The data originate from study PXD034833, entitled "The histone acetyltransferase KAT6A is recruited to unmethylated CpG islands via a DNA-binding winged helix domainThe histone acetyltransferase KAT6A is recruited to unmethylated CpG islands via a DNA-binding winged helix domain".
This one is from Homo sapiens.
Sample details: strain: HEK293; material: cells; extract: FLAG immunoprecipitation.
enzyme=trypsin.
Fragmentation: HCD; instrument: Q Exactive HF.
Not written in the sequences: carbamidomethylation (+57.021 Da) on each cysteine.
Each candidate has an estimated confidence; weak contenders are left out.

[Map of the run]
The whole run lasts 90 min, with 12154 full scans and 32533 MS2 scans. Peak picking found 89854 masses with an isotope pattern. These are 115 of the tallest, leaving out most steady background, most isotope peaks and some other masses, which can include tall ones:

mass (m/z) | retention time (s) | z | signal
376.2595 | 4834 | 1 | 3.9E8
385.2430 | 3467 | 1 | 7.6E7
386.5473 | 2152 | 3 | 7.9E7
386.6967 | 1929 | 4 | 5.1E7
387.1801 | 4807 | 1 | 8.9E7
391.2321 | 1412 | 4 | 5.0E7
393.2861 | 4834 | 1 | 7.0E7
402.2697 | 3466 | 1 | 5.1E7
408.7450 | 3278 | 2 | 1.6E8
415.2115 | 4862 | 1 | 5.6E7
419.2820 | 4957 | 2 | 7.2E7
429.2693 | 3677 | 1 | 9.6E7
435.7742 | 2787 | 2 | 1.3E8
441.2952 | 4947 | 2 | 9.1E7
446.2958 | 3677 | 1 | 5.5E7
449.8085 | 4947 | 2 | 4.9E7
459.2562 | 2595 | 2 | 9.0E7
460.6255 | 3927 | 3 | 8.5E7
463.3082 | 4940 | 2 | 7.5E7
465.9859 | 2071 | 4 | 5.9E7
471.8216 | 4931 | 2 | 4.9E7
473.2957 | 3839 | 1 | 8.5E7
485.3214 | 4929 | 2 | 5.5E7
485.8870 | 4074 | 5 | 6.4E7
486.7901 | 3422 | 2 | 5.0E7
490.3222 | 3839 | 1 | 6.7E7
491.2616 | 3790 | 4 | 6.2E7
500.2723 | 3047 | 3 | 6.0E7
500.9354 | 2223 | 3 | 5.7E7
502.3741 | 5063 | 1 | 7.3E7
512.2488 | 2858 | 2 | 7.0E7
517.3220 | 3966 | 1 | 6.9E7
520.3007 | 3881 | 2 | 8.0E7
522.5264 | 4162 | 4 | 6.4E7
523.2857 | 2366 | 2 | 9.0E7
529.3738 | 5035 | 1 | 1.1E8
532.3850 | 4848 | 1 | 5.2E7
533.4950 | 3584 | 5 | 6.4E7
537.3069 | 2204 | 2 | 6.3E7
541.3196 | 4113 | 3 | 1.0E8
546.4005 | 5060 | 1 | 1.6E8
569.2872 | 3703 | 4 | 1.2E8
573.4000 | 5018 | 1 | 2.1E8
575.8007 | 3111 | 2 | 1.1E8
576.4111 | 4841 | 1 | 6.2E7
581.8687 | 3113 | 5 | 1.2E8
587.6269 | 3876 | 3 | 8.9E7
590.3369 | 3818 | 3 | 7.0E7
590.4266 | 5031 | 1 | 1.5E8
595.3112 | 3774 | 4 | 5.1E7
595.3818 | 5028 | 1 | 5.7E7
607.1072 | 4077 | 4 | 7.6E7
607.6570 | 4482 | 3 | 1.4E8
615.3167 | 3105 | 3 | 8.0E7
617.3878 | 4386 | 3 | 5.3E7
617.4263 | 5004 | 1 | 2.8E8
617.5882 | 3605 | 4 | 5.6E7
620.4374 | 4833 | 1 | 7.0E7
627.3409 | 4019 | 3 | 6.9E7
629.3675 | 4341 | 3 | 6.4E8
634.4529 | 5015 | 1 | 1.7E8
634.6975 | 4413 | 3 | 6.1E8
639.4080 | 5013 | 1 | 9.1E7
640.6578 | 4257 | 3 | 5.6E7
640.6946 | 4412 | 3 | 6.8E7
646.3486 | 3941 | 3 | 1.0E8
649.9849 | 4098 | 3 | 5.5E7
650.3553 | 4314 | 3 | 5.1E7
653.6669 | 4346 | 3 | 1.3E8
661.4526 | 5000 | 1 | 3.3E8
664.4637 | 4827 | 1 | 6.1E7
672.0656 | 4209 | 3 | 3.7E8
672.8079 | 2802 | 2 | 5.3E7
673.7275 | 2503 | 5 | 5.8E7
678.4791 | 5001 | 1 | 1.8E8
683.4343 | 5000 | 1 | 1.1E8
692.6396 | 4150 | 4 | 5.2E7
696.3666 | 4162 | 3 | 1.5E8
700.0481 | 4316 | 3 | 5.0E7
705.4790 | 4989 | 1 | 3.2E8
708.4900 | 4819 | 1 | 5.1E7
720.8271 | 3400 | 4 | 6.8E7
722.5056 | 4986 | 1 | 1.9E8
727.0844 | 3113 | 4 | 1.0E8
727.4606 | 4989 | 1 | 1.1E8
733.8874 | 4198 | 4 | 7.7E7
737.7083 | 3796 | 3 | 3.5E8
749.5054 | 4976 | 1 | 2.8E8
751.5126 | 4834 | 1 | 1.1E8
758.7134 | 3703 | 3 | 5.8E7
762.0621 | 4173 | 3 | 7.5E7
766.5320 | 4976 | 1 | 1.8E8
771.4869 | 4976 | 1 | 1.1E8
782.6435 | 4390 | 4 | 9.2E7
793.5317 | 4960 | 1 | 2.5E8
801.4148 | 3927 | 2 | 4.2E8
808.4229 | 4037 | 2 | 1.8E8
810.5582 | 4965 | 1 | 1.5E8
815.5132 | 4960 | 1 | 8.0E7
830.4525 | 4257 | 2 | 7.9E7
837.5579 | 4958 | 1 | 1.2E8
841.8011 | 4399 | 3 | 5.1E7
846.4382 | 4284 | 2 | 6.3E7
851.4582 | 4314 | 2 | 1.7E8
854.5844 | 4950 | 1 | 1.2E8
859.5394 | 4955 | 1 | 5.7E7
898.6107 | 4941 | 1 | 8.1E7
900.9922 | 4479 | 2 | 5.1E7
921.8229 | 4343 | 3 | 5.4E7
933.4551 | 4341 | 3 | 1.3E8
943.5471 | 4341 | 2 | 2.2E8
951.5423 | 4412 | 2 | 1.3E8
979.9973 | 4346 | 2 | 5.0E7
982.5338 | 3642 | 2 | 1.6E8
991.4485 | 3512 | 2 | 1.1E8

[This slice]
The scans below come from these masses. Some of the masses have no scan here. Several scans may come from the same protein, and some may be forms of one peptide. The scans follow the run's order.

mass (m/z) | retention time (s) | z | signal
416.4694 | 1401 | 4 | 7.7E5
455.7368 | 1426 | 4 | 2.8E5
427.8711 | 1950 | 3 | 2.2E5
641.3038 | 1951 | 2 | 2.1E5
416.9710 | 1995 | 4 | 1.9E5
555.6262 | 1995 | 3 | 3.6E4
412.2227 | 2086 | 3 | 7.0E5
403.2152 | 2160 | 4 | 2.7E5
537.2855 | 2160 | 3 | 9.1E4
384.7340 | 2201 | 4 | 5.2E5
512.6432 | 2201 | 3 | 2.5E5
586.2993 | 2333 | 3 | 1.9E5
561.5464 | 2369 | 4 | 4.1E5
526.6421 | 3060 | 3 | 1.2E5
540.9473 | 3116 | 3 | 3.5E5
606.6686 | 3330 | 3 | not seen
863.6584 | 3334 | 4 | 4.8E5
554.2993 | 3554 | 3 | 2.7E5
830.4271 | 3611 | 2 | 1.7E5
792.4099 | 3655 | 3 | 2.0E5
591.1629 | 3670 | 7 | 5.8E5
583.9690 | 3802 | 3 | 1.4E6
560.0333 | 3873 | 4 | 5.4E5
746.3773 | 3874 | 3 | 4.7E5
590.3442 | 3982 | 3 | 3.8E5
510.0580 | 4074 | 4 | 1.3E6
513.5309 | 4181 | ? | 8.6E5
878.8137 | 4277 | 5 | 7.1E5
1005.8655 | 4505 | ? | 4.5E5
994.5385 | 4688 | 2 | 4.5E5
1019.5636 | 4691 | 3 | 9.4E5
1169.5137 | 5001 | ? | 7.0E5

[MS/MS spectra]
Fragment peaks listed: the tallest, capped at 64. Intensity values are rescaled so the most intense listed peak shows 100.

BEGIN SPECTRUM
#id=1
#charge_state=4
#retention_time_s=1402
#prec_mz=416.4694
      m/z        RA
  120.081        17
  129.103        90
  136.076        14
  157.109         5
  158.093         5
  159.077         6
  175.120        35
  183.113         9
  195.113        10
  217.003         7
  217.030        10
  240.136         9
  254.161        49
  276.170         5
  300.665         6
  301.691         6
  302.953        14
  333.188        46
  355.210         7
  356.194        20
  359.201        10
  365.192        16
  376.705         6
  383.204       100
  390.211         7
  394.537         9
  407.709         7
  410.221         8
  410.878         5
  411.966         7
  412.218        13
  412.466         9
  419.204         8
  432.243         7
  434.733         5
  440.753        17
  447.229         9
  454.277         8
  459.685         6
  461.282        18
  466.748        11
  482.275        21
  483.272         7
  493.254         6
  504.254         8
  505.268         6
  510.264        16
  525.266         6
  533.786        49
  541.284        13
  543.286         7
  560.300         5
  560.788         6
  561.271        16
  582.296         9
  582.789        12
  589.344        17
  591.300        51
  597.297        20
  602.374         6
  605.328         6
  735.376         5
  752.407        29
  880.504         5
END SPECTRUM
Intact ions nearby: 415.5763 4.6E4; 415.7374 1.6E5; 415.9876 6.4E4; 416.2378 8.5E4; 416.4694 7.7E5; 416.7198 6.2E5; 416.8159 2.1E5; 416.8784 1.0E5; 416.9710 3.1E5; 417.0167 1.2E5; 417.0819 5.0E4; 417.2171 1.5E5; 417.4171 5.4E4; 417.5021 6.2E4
Putative peptide: RPEVDGEKYQKGTR
ID confidence: 0.99
Other possibilities: none close
Peak annotations: 175.120 [y(1)+] | 276.170 [y(2)+] | 333.188 [y(3)+] | 461.282 [y(4)+] | 589.344 [y(5)+] | 752.407 [y(6)+] | 376.705 [y(6)++] | 880.504 [y(7)+] | 440.753 [y(7)++] | 505.268 [y(8)++] | 533.786 [y(9)++] | 356.194 [y(9)+++] | 591.300 [y(10)++] | 394.537 [y(10)+++] | 254.161 [b(2)+] | 383.204 [b(3)+] | 482.275 [b(4)+] | 597.297 [b(5)+] | 157.109 [y(1)-H2O+] | 158.093 [y(1)-NH3+] | 735.376 [y(6)-NH3+] | 432.243 [y(7)-NH3++] | 525.266 [y(9)-NH3++] | 582.296 [y(10)-H2O++] | 582.789 [y(10)-NH3++] | 365.192 [b(3)-H2O+] | 447.229 [b(8)-H2O++] | 355.210 [a(3)+] | 454.277 [a(4)+] | 411.966 [precursor-H2O++++] | 412.218 [precursor-NH3++++] | 159.077 [int(GT)] | 136.076 [immonium Y] | 412.466 [precursor-NH3++++ isotope]

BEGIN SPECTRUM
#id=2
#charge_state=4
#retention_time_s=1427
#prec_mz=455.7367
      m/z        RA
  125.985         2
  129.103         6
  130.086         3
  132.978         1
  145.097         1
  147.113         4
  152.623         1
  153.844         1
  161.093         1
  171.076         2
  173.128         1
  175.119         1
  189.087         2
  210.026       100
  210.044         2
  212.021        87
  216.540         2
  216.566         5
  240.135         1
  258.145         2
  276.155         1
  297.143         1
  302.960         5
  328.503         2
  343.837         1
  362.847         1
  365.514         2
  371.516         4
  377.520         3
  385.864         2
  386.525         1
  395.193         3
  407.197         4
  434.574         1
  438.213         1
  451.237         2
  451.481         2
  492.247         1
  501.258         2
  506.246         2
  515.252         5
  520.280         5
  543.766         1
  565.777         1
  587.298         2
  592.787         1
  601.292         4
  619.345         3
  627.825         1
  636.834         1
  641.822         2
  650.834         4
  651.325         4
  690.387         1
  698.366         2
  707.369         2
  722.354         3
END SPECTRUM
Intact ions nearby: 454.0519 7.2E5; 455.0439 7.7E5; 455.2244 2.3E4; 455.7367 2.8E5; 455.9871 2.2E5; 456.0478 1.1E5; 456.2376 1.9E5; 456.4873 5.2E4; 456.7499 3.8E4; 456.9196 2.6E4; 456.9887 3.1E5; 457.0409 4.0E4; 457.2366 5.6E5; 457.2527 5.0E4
Putative peptide: ESREHRPHTAVLMEK
ID confidence: 0.99
Other possibilities: none close
Peak annotations: 147.113 [y(1)+] | 276.155 [y(2)+] | 407.197 [y(3)+] | 520.280 [y(4)+] | 619.345 [y(5)+] | 690.387 [y(6)+] | 515.252 [b(8)++] | 343.837 [b(8)+++] | 565.777 [b(9)++] | 377.520 [b(9)+++] | 601.292 [b(10)++] | 650.834 [b(11)++] | 707.369 [b(12)++] | 129.103 [y(1)-H2O+] | 130.086 [y(1)-NH3+] | 258.145 [y(2)-H2O+] | 438.213 [b(7)-NH3++] | 506.246 [b(8)-H2O++] | 592.787 [b(10)-NH3++] | 641.822 [b(11)-H2O++] | 698.366 [b(12)-H2O++] | 189.087 [a(2)+] | 451.237 [precursor-H2O++++] | 451.481 [precursor-NH3++++]

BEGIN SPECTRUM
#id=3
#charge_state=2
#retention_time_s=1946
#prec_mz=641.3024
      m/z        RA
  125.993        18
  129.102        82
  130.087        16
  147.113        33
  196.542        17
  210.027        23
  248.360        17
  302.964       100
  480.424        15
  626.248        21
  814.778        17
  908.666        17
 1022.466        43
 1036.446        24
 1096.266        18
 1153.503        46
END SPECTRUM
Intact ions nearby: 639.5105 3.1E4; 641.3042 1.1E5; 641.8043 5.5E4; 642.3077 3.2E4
Putative peptide: KMDETDASSAVK
ID confidence: 0.90
Other possibilities: none close
Peak annotations: 147.113 [y(1)+] | 1022.466 [y(10)+] | 1153.503 [y(11)+] | 1036.446 [b(10)+] | 129.102 [y(1)-H2O+] | 130.087 [y(1)-NH3+]

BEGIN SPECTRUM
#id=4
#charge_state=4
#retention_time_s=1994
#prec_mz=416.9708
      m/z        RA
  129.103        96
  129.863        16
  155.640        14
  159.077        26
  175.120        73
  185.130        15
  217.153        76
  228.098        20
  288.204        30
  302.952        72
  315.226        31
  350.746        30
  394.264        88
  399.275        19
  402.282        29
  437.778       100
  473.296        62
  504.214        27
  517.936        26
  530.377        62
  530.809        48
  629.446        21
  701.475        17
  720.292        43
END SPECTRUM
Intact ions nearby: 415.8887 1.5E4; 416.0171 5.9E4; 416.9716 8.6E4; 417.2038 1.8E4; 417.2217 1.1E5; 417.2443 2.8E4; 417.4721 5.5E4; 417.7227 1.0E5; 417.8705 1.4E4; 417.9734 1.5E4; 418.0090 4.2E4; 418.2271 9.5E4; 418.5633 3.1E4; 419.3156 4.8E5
Putative peptide: KMDETDASSAVKVKR
ID confidence: 0.99
Other possibilities: none close
Peak annotations: 175.120 [y(1)+] | 402.282 [y(3)+] | 530.377 [y(4)+] | 629.446 [y(5)+] | 315.226 [y(5)++] | 350.746 [y(6)++] | 394.264 [y(7)++] | 437.778 [y(8)++] | 473.296 [y(9)++] | 530.809 [y(10)++] | 504.214 [b(4)+] | 720.292 [b(6)+] | 159.077 [int(AS)]

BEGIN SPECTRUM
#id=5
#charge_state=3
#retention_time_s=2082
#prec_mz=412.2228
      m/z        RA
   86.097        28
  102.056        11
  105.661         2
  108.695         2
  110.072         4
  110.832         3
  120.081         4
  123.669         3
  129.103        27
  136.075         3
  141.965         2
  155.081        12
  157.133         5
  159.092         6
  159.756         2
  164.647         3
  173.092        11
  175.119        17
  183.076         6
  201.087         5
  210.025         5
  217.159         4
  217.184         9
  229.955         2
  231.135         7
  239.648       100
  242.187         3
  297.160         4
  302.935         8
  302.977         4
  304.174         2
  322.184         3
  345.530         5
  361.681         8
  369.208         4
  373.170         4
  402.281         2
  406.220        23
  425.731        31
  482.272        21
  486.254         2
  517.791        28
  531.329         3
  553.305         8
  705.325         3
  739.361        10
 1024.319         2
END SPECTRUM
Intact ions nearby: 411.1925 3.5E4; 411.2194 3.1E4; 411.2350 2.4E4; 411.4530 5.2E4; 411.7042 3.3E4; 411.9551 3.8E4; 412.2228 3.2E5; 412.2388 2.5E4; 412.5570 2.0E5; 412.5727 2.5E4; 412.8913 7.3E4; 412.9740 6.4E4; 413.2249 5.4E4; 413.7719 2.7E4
Putative peptide: EAALKEDFRR
ID confidence: 0.99
Other possibilities: none close
Peak annotations: 175.119 [y(1)+] | 239.648 [y(3)++] | 297.160 [y(4)++] | 361.681 [y(5)++] | 425.731 [y(6)++] | 482.272 [y(7)++] | 517.791 [y(8)++] | 345.530 [y(8)+++] | 553.305 [y(9)++] | 369.208 [y(9)+++] | 201.087 [b(2)+] | 231.135 [y(3)-NH3++] | 705.325 [y(5)-NH3+] | 183.076 [b(2)-H2O+] | 739.361 [b(7)-H2O+] | 102.056 [a(1)+] | 173.092 [a(2)+] | 406.220 [precursor-H2O+++] | 242.187 [int(LK)] | 373.170 [int(KED)] | 486.254 [int(LKED)] | 86.097 [immonium L/I] | 120.081 [immonium F]

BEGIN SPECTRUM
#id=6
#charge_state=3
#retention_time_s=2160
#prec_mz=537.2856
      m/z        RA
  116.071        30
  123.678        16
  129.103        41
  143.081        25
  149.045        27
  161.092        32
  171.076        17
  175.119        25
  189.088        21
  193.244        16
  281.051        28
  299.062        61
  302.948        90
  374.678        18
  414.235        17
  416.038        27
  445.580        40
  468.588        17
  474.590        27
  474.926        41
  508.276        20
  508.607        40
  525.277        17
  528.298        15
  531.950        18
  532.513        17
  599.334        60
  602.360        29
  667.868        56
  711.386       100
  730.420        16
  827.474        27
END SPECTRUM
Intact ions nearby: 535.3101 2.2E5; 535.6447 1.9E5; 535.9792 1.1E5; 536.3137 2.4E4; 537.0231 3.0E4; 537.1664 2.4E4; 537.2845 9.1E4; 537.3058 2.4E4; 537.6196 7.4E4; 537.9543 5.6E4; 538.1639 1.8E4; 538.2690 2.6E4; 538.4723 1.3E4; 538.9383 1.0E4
Putative peptide: STSHDRVPQSVQIR
ID confidence: 0.99
Other possibilities: none close
Peak annotations: 175.119 [y(1)+] | 602.360 [y(5)+] | 730.420 [y(6)+] | 827.474 [y(7)+] | 414.235 [y(7)++] | 599.334 [y(10)++] | 667.868 [y(11)++] | 445.580 [y(11)+++] | 711.386 [y(12)++] | 474.590 [y(12)+++] | 508.276 [y(13)+++] | 189.088 [b(2)+] | 171.076 [b(2)-H2O+] | 161.092 [a(2)+] | 474.926 [y(12)+++ isotope]

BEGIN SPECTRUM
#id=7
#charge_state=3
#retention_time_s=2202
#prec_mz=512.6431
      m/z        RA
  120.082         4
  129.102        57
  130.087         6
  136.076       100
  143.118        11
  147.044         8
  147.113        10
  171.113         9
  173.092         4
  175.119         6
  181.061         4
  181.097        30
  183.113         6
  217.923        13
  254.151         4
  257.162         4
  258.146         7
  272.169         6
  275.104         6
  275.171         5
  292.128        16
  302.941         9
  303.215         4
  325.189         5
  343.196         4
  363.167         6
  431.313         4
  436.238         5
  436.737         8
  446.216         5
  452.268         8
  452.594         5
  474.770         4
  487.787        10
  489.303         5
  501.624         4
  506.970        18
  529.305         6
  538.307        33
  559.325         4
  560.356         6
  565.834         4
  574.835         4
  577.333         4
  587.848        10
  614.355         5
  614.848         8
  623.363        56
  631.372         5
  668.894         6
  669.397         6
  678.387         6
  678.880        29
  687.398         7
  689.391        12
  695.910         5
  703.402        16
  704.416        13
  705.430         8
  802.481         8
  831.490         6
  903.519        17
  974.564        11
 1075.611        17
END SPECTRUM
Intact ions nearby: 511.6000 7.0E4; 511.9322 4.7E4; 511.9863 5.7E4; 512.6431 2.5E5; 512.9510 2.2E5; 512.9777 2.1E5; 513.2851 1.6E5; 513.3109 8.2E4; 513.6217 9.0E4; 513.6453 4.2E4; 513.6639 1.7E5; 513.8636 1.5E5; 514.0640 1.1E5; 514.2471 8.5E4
Putative peptide: KATKYLKDVTLQK
ID confidence: 0.99
Other possibilities: none close
Peak annotations: 147.113 [y(1)+] | 275.171 [y(2)+] | 489.303 [y(4)+] | 703.402 [y(6)+] | 831.490 [y(7)+] | 668.894 [y(11)++] | 704.416 [y(12)++] | 705.430 [b(6)+] | 474.770 [b(8)++] | 574.835 [b(10)++] | 631.372 [b(11)++] | 129.102 [y(1)-H2O+] | 130.087 [y(1)-NH3+] | 257.162 [y(2)-H2O+] | 258.146 [y(2)-NH3+] | 343.196 [y(6)-H2O++] | 695.910 [y(12)-NH3++] | 183.113 [b(2)-NH3+] | 565.834 [b(10)-H2O++] | 506.970 [precursor-NH3+++] | 136.076 [immonium Y] | 669.397 [y(11)++ isotope]
Apparently also in the isolation window: YQAVTATLEEKRK/3 at m/z 512.95, with 292.128 [b(2)+] | 303.215 [y(2)+] | 363.167 [b(3)+] | 689.391 [y(5)+] | 802.481 [y(6)+] | 903.519 [y(7)+] | 974.564 [y(8)+] | 1075.611 [y(9)+]

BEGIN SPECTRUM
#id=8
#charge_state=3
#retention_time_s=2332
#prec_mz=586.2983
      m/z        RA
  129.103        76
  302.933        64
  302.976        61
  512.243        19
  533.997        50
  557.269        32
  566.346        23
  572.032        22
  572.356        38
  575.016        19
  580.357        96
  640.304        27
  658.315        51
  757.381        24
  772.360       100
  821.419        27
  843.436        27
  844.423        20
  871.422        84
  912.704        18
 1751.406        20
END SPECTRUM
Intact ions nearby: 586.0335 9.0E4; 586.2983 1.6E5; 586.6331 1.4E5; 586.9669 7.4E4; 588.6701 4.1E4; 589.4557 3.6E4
Putative peptide: SRSPESQVIGENTKQP
ID confidence: 0.90
Other possibilities: none close
Peak annotations: 557.269 [b(5)+] | 772.360 [b(7)+] | 871.422 [b(8)+] | 757.381 [b(14)++] | 821.419 [b(15)++] | 843.436 [a(8)+]

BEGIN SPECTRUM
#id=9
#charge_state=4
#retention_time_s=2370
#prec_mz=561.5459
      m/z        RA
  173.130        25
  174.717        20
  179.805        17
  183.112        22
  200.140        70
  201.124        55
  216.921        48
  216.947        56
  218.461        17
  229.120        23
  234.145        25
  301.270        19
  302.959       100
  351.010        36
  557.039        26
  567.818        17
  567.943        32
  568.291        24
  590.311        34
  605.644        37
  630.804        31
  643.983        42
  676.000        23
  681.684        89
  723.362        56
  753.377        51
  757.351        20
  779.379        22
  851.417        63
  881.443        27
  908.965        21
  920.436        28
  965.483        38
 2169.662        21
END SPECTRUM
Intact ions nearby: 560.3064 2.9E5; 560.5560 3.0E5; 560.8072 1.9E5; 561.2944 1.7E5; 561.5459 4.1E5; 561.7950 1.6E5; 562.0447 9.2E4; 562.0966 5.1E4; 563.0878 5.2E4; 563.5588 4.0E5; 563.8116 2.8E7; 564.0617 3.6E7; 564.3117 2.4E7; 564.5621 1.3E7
Putative peptide: AKLDLGAQGKGQGHQYELNSK at M+1
ID confidence: 0.99
Other possibilities: none close
Peak annotations: 234.145 [y(2)+] | 590.311 [y(5)+] | 753.377 [y(6)+] | 881.443 [y(7)+] | 630.804 [y(11)++] | 723.362 [y(13)++] | 851.417 [y(16)++] | 567.943 [y(16)+++] | 605.644 [y(17)+++] | 965.483 [y(18)++] | 643.983 [y(18)+++] | 681.684 [y(19)+++] | 200.140 [b(2)+] | 183.112 [b(2)-NH3+] | 557.039 [precursor-NH3++++] | 201.124 [int(LD-CO)] | 229.120 [int(LD)]

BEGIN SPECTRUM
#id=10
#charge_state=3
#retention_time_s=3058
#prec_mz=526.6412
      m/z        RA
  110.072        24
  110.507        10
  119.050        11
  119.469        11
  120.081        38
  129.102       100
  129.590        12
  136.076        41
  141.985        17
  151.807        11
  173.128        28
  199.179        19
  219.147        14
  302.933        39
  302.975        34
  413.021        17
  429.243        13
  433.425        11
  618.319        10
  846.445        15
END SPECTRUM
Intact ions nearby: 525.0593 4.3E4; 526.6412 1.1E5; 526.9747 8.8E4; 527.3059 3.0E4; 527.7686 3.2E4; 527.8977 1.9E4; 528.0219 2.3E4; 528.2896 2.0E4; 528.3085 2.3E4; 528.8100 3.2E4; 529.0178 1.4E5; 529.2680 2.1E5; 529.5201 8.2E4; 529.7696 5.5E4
Putative peptide: none found

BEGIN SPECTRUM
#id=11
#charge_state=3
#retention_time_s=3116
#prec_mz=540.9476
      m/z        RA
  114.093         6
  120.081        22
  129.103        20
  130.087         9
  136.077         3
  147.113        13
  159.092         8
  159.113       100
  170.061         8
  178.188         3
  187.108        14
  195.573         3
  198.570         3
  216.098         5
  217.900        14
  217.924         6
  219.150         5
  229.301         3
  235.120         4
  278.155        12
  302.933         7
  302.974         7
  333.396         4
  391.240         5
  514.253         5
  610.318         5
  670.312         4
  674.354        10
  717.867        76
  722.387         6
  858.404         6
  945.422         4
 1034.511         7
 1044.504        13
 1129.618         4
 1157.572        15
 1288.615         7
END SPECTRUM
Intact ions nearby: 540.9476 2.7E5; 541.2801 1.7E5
Putative peptide: SVSQERLEDSVLMK
ID confidence: 0.99
Other possibilities: none close
Peak annotations: 147.113 [y(1)+] | 278.155 [y(2)+] | 391.240 [y(3)+] | 610.318 [y(10)++] | 674.354 [y(11)++] | 717.867 [y(12)++] | 187.108 [b(2)+] | 1044.504 [b(9)+] | 129.103 [y(1)-H2O+] | 130.087 [y(1)-NH3+] | 670.312 [b(6)-NH3+] | 159.113 [a(2)+] | 216.098 [int(SQ)]

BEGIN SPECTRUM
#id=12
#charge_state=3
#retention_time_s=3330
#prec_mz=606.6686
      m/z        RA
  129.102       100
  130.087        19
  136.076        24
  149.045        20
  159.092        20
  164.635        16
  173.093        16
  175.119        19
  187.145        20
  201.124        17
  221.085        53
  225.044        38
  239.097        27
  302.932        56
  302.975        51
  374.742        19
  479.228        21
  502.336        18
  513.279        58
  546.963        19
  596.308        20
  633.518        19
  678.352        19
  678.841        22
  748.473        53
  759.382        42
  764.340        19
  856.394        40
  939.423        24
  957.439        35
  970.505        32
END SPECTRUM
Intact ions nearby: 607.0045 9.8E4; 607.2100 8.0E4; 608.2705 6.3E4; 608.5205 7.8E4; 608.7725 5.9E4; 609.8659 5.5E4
Putative peptide: NRLEPMDTIFVKQVK
ID confidence: 0.90
Other possibilities: none close
Peak annotations: 502.336 [y(4)+] | 748.473 [y(6)+] | 374.742 [y(6)++] | 513.279 [b(4)+] | 856.394 [b(7)+] | 957.439 [b(8)+] | 479.228 [b(8)++] | 129.102 [y(1)-H2O+] | 130.087 [y(1)-NH3+]

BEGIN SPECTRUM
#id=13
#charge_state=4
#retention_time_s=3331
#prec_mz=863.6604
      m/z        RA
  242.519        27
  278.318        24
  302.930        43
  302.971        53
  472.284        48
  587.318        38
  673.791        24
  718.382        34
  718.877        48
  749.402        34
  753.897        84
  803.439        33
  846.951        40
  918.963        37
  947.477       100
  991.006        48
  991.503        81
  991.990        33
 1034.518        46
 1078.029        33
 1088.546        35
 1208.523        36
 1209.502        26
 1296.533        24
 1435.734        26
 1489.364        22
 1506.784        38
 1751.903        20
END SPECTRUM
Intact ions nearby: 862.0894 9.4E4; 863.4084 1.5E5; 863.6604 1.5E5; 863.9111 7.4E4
Putative peptide: LTRYSQGDDDGSSSSGGSSVAGSQSTLFKDSPLR at M+2
ID confidence: 0.85
Other possibilities: none close
Peak annotations: 472.284 [y(4)+] | 587.318 [y(5)+] | 1435.734 [y(13)+] | 718.382 [y(13)++] | 1506.784 [y(14)+] | 753.897 [y(14)++] | 803.439 [y(15)++] | 846.951 [y(16)++] | 918.963 [y(18)++] | 947.477 [y(19)++] | 991.006 [y(20)++] | 1034.518 [y(21)++] | 1078.029 [y(22)++] | 749.402 [b(6)+] | 1208.523 [b(11)+] | 991.503 [y(20)++ isotope]

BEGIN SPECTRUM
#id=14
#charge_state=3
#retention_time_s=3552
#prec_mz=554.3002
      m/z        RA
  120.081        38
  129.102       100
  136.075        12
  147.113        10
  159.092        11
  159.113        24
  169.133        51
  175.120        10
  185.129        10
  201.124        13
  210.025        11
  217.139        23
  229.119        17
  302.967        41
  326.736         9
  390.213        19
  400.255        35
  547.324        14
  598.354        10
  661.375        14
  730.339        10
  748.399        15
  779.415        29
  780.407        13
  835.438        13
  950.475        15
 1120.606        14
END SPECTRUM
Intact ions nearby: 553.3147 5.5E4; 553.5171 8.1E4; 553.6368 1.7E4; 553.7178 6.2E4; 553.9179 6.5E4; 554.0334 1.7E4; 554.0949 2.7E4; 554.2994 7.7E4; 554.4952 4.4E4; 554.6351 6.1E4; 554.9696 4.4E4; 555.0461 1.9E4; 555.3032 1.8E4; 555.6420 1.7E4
Putative peptide: LKELNLDSSNFPGVK
ID confidence: 0.99
Other possibilities: none close
Peak annotations: 147.113 [y(1)+] | 400.255 [y(4)+] | 547.324 [y(5)+] | 661.375 [y(6)+] | 748.399 [y(7)+] | 835.438 [y(8)+] | 950.475 [y(9)+] | 598.354 [b(5)+] | 129.102 [y(1)-H2O+] | 120.081 [immonium F]

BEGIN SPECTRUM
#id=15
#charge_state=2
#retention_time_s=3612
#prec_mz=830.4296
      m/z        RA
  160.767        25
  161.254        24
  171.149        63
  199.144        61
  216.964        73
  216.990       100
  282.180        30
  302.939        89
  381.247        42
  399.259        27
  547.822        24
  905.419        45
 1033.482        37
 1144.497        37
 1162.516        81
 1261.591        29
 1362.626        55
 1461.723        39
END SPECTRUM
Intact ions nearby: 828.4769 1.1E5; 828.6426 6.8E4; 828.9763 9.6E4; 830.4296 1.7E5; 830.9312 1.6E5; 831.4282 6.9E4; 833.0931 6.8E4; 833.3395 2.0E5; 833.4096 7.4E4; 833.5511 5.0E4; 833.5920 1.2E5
Putative peptide: VVVTVEQTEEELER
ID confidence: 0.90
Other possibilities: none close
Peak annotations: 905.419 [y(7)+] | 1033.482 [y(8)+] | 1162.516 [y(9)+] | 1261.591 [y(10)+] | 1362.626 [y(11)+] | 1461.723 [y(12)+] | 199.144 [b(2)+] | 399.259 [b(4)+] | 1144.497 [y(9)-H2O+] | 381.247 [b(4)-H2O+] | 171.149 [a(2)+]

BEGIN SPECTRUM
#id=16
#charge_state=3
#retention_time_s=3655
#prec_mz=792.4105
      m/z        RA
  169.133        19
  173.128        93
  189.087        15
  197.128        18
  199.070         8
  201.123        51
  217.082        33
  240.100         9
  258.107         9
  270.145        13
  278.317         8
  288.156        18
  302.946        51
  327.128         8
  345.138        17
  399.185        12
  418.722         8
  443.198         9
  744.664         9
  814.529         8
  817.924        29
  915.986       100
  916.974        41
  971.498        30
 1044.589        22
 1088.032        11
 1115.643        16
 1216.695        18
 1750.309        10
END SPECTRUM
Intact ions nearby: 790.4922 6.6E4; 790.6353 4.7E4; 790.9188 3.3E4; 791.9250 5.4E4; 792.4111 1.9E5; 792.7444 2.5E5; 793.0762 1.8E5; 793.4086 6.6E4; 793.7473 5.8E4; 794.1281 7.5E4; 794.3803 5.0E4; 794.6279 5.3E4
Putative peptide: SLSEQPVMDTATATEQAKQLVK
ID confidence: 0.90
Other possibilities: none close
Peak annotations: 1115.643 [y(10)+] | 1216.695 [y(11)+] | 817.924 [y(15)++] | 915.986 [y(17)++] | 201.123 [b(2)+] | 288.156 [b(3)+] | 971.498 [y(18)-NH3++] | 270.145 [b(3)-H2O+] | 399.185 [b(4)-H2O+] | 173.128 [a(2)+] | 169.133 [int(PV-CO)] | 189.087 [int(SE-CO)] | 197.128 [int(PV)] | 199.070 [int(SE-H2O)] | 217.082 [int(SE)] | 240.100 [int(EQ-H2O)] | 258.107 [int(EQ)] | 327.128 [int(SEQ-H2O)] | 345.138 [int(SEQ)] | 443.198 [int(PVMD)]

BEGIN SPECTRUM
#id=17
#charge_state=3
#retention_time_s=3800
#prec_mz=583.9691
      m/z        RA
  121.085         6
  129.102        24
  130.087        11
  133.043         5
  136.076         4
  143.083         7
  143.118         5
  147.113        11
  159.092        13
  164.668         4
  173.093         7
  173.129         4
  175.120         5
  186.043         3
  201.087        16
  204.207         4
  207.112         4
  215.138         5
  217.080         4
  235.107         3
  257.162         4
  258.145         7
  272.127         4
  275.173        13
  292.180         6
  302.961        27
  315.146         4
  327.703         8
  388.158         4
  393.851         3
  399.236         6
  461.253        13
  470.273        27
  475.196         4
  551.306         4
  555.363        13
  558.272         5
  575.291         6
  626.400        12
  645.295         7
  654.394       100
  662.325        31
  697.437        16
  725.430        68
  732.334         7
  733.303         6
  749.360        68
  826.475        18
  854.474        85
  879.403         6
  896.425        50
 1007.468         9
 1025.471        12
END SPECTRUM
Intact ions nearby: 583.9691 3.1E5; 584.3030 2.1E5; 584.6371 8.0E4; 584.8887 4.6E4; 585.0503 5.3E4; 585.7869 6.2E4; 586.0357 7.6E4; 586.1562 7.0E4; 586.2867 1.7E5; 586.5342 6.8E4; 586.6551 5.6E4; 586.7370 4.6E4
Putative peptide: RLEALAAEFSSNWQK
ID confidence: 0.99
Other possibilities: none close
Peak annotations: 147.113 [y(1)+] | 275.173 [y(2)+] | 461.253 [y(3)+] | 575.291 [y(4)+] | 662.325 [y(5)+] | 749.360 [y(6)+] | 896.425 [y(7)+] | 1025.471 [y(8)+] | 399.236 [b(3)+] | 470.273 [b(4)+] | 292.180 [b(5)++] | 654.394 [b(6)+] | 327.703 [b(6)++] | 725.430 [b(7)+] | 854.474 [b(8)+] | 129.102 [y(1)-H2O+] | 130.087 [y(1)-NH3+] | 257.162 [y(2)-H2O+] | 258.145 [y(2)-NH3+] | 558.272 [y(4)-NH3+] | 645.295 [y(5)-NH3+] | 732.334 [y(6)-NH3+] | 879.403 [y(7)-NH3+] | 1007.468 [y(8)-H2O+] | 626.400 [a(6)+] | 697.437 [a(7)+] | 826.475 [a(8)+] | 143.083 [int(AA)] | 173.093 [int(EA-CO)] | 201.087 [int(EA)] | 207.112 [int(FS-CO)] | 235.107 [int(FS)] | 272.127 [int(AAE)] | 315.146 [int(WQ)] | 475.196 [int(SSNW)] | 159.092 [immonium W]

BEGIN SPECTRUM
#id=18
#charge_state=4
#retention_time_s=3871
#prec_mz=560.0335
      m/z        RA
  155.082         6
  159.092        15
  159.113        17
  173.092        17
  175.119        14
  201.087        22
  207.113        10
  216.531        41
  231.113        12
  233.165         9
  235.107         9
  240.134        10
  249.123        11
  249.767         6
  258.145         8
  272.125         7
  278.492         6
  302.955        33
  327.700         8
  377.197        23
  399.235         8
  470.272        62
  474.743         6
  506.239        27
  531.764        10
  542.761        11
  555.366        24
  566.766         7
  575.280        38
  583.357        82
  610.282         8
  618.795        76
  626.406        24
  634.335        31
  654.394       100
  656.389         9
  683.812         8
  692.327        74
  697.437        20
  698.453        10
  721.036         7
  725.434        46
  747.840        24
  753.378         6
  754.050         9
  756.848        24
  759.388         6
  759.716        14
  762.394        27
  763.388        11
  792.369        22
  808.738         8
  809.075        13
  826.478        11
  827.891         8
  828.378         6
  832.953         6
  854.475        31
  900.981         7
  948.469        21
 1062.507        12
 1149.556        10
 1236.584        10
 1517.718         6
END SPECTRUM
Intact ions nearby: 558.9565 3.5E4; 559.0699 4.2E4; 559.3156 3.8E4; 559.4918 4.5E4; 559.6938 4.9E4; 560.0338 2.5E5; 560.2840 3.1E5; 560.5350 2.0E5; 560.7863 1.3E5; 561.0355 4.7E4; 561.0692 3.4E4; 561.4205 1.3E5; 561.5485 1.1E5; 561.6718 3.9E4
Relative to scan 17, this peptide measures about 487.22 Da heavier. Shared peaks include scan 17's b(3)+, b(4)+, b(6)+, b(6)++, b(7)+ and b(8)+. Moved by the same mass: that scan's y(1)+ to 634.335 (y(5)+ here), y(2)+ to 762.394 (y(6)+ here), y(3)+ to 948.469 (y(7)+ here), y(4)+ to 1062.507 (y(8)+ here), y(5)+ to 1149.556 (y(9)+ here).
Putative peptide: RLEALAAEFSSNWQKEAMR
ID confidence: 0.99
Other possibilities: none close
Peak annotations: 175.119 [y(1)+] | 377.197 [y(3)+] | 506.239 [y(4)+] | 634.335 [y(5)+] | 762.394 [y(6)+] | 948.469 [y(7)+] | 474.743 [y(7)++] | 1062.507 [y(8)+] | 531.764 [y(8)++] | 1149.556 [y(9)+] | 575.280 [y(9)++] | 1236.584 [y(10)+] | 618.795 [y(10)++] | 692.327 [y(11)++] | 756.848 [y(12)++] | 792.369 [y(13)++] | 827.891 [y(14)++] | 399.235 [b(3)+] | 470.272 [b(4)+] | 583.357 [b(5)+] | 654.394 [b(6)+] | 327.700 [b(6)++] | 725.434 [b(7)+] | 854.475 [b(8)+] | 566.766 [y(9)-NH3++] | 610.282 [y(10)-NH3++] | 683.812 [y(11)-NH3++] | 747.840 [y(12)-H2O++] | 555.366 [a(5)+] | 697.437 [a(7)+] | 826.478 [a(8)+] | 173.092 [int(EA-CO)] | 201.087 [int(EA)] | 207.113 [int(FS-CO)] | 235.107 [int(FS)] | 240.134 [int(KE-H2O)] | 258.145 [int(KE)] | 272.125 [int(AAE)] | 159.092 [immonium W]

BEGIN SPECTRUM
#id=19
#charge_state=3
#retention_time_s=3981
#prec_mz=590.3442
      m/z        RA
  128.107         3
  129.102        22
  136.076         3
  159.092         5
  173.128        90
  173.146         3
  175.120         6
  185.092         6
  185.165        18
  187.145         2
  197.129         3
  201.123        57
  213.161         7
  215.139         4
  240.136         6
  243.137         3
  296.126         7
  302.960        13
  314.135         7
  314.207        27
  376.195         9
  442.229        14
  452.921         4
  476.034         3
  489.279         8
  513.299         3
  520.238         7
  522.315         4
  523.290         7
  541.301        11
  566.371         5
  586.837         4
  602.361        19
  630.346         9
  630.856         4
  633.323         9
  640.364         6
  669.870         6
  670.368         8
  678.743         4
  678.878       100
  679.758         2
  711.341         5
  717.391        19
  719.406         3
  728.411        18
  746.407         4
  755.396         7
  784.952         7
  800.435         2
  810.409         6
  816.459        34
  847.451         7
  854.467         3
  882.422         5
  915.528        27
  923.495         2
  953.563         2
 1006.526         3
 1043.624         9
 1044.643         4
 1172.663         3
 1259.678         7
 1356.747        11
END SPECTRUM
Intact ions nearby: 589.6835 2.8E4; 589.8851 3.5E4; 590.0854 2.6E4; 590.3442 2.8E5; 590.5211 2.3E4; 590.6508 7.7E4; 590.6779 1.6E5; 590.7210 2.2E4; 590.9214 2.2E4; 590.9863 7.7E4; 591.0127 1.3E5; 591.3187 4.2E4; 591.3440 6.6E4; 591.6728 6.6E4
Putative peptide: TVIVPSEKVVDLLSNR
ID confidence: 0.99
Other possibilities: none close
Peak annotations: 175.120 [y(1)+] | 376.195 [y(3)+] | 489.279 [y(4)+] | 602.361 [y(5)+] | 717.391 [y(6)+] | 816.459 [y(7)+] | 915.528 [y(8)+] | 1043.624 [y(9)+] | 522.315 [y(9)++] | 1172.663 [y(10)+] | 586.837 [y(10)++] | 630.346 [y(11)++] | 1356.747 [y(12)+] | 678.878 [y(12)++] | 728.411 [y(13)++] | 784.952 [y(14)++] | 201.123 [b(2)+] | 314.207 [b(3)+] | 953.563 [b(9)+] | 669.870 [y(12)-H2O++] | 670.368 [y(12)-NH3++] | 719.406 [y(13)-H2O++] | 173.128 [a(2)+] | 185.092 [int(PS)] | 185.165 [int(VI-CO)] | 197.129 [int(VP)] | 213.161 [int(VI)] | 296.126 [int(PSE-H2O)] | 314.135 [int(PSE)] | 442.229 [int(PSEK)] | 541.301 [int(PSEKV)] | 640.364 [int(PSEKVV)]
Apparently also in the isolation window: GPVREGDVLTLLESER/3 at m/z 590.65, with 520.238 [y(4)+] | 633.323 [y(5)+] | 711.341 [b(7)+] | 746.407 [y(6)+] | 810.409 [b(8)+] | 847.451 [y(7)+] | 923.495 [b(9)+]

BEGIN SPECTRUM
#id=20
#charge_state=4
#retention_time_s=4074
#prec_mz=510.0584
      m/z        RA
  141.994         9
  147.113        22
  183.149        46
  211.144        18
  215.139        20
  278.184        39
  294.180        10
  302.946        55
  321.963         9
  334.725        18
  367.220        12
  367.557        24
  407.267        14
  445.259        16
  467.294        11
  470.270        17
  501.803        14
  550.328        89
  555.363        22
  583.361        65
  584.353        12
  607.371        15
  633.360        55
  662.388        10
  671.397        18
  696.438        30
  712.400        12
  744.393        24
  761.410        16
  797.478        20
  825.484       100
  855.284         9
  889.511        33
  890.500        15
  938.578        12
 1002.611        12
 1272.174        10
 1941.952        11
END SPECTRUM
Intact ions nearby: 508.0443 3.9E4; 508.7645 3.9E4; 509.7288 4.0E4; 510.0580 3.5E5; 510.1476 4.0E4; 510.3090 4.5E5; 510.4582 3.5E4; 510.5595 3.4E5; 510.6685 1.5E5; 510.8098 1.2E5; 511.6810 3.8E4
Putative peptide: AIREIIELPLKQPELFK
ID confidence: 0.99
Other possibilities: none close
Peak annotations: 147.113 [y(1)+] | 294.180 [y(2)+] | 407.267 [y(3)+] | 633.360 [y(5)+] | 761.410 [y(6)+] | 889.511 [y(7)+] | 445.259 [y(7)++] | 1002.611 [y(8)+] | 501.803 [y(8)++] | 550.328 [y(9)++] | 367.220 [y(9)+++] | 671.397 [y(11)++] | 470.270 [b(4)+] | 583.361 [b(5)+] | 696.438 [b(6)+] | 825.484 [b(7)+] | 938.578 [b(8)+] | 744.393 [y(6)-NH3+] | 662.388 [y(11)-H2O++] | 555.363 [a(5)+] | 183.149 [int(LP-CO)] | 211.144 [int(LP)] | 467.294 [int(PLKQ)]

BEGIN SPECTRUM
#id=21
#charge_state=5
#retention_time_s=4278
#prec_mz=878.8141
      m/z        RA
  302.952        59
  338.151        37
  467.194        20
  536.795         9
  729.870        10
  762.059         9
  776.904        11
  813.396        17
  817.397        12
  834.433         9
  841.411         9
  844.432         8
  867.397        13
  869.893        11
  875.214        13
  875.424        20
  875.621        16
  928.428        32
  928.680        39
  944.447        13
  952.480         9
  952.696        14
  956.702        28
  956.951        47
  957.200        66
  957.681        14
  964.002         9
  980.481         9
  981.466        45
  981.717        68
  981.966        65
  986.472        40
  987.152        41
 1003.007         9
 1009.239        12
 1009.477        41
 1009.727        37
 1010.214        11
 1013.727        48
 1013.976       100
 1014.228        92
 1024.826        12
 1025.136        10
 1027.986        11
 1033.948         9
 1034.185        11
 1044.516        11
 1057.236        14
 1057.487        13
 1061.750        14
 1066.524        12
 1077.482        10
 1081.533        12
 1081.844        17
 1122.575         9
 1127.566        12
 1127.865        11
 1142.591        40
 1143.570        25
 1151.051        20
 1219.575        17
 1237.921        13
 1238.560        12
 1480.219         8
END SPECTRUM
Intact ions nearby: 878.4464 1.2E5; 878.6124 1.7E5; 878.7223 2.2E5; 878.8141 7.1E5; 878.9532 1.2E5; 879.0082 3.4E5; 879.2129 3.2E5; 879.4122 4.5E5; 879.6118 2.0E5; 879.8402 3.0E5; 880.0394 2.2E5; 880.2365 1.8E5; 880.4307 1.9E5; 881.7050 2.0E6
Putative peptide: unidentified

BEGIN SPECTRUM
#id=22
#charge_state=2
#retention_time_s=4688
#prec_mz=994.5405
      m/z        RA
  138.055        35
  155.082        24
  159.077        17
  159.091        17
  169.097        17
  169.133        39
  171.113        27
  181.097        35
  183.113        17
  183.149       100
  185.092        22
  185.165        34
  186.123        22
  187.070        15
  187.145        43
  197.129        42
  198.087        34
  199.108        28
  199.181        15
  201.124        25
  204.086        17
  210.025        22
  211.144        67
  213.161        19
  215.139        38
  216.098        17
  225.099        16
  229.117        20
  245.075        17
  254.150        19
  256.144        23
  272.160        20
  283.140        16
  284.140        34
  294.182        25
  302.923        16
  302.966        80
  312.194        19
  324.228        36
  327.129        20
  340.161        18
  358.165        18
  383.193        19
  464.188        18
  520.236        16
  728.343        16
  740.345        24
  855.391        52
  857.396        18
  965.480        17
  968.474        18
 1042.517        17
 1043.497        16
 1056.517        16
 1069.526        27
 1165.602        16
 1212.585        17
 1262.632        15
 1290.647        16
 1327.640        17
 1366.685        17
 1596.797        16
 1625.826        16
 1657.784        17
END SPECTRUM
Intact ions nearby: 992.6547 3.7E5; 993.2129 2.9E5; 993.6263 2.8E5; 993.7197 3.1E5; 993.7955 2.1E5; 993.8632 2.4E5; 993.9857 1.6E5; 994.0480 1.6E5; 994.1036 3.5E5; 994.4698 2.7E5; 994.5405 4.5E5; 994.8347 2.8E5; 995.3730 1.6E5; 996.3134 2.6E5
Putative peptide: unidentified

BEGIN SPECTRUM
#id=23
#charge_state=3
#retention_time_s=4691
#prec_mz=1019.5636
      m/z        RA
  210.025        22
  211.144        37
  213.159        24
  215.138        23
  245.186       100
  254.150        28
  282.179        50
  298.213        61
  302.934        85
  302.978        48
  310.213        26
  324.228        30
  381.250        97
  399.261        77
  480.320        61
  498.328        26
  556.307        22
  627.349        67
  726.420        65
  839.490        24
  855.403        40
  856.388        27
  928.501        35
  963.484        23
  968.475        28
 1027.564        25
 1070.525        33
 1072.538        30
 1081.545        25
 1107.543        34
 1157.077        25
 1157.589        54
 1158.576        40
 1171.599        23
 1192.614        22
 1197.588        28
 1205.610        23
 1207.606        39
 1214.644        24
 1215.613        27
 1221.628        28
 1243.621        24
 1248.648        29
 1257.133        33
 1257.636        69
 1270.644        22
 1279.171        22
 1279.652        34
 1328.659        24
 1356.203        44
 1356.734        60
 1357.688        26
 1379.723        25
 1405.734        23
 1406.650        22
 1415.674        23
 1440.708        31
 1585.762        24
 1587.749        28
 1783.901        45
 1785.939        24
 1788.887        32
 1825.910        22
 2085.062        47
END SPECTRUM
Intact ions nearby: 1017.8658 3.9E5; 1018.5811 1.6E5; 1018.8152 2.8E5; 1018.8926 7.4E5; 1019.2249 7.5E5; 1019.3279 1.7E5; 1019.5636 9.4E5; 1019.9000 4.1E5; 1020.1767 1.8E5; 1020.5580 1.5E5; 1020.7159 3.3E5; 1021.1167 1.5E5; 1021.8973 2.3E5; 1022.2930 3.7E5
Putative peptide: VVVTVEQTEEELERAASTIKEVAQAVLL at M+2
ID confidence: 0.90
Other possibilities: none close
Peak annotations: 245.186 [y(2)+] | 1214.644 [y(22)++] | 1279.171 [y(23)++] | 298.213 [b(3)+] | 399.261 [b(4)+] | 498.328 [b(5)+] | 1243.621 [b(11)+] | 1783.901 [b(16)+] | 2085.062 [b(19)+] | 1171.599 [b(21)++] | 1356.203 [b(25)++] | 1405.734 [b(26)++] | 1270.644 [y(23)-NH3++] | 381.250 [b(4)-H2O+] | 480.320 [b(5)-H2O+] | 968.475 [b(9)-NH3+] | 1215.613 [a(11)+]

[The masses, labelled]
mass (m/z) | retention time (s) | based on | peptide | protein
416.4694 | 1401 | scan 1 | RPEVDGEKYQKGTR | MRPS28
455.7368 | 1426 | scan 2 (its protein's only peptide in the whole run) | ESREHRPHTAVLMEK | TRIM26 (rests on one peptide)
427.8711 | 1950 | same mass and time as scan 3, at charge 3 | KMDETDASSAVK | TARDBP
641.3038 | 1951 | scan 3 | KMDETDASSAVK | TARDBP
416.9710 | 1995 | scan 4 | KMDETDASSAVKVKR | TARDBP
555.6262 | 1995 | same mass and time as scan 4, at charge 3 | KMDETDASSAVKVKR | TARDBP
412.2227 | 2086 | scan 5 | EAALKEDFRR | SUN2
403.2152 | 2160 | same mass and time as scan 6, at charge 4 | STSHDRVPQSVQIR | ARHGAP21
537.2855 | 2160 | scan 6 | STSHDRVPQSVQIR | ARHGAP21
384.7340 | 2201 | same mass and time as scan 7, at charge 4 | KATKYLKDVTLQK | RPL17
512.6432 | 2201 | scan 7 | KATKYLKDVTLQK | RPL17
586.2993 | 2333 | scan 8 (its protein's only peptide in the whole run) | SRSPESQVIGENTKQP | ZRANB2 (rests on one peptide)
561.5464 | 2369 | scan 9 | AKLDLGAQGKGQGHQYELNSK at M+1 | CBX4
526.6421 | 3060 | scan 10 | unknown | -
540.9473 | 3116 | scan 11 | SVSQERLEDSVLMK | ARHGAP21
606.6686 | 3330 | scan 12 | NRLEPMDTIFVKQVK | ARHGAP21
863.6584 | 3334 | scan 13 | LTRYSQGDDDGSSSSGGSSVAGSQSTLFKDSPLR at M+2 | SUN2
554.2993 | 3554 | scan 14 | LKELNLDSSNFPGVK | APC
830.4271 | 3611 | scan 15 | VVVTVEQTEEELER | SPTLC1
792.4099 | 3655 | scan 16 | SLSEQPVMDTATATEQAKQLVK | NELFE
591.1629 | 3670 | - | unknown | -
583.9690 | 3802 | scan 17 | RLEALAAEFSSNWQK | SUN2
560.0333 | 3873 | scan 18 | RLEALAAEFSSNWQKEAMR | SUN2
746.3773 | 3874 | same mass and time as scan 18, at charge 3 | RLEALAAEFSSNWQKEAMR | SUN2
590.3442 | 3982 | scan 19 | TVIVPSEKVVDLLSNR | ARHGAP21
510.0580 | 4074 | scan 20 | AIREIIELPLKQPELFK | AFG2A
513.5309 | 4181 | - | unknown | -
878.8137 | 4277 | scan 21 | unknown | -
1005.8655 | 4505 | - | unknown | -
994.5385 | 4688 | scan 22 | unknown | -
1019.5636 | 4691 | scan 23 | VVVTVEQTEEELERAASTIKEVAQAVLL at M+2 | SPTLC1
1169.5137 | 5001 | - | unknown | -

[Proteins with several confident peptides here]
- Scans 3 and 4: 2 peptides of TAR DNA-binding protein 43 (TARDBP, Q13148). These scans cover residues 84-98 of its 414 residues.
- Scans 5, 13, 17 and 18: 4 peptides of SUN domain-containing protein 2 (SUN2, Q9UH99). These scans cover residues 8-41, 286-304 and 340-349 of its 717 residues.
- Scans 6, 11, 12 and 19: 4 peptides of Rho GTPase-activating protein 21 (ARHGAP21, Q5T5U3). These scans cover residues 94-108, 273-288, 441-454 and 457-470 of its 1958 residues.
- Scans 15 and 23: 2 peptides of Serine palmitoyltransferase 1 (SPTLC1, O15269). These scans cover residues 446-473 of its 473 residues.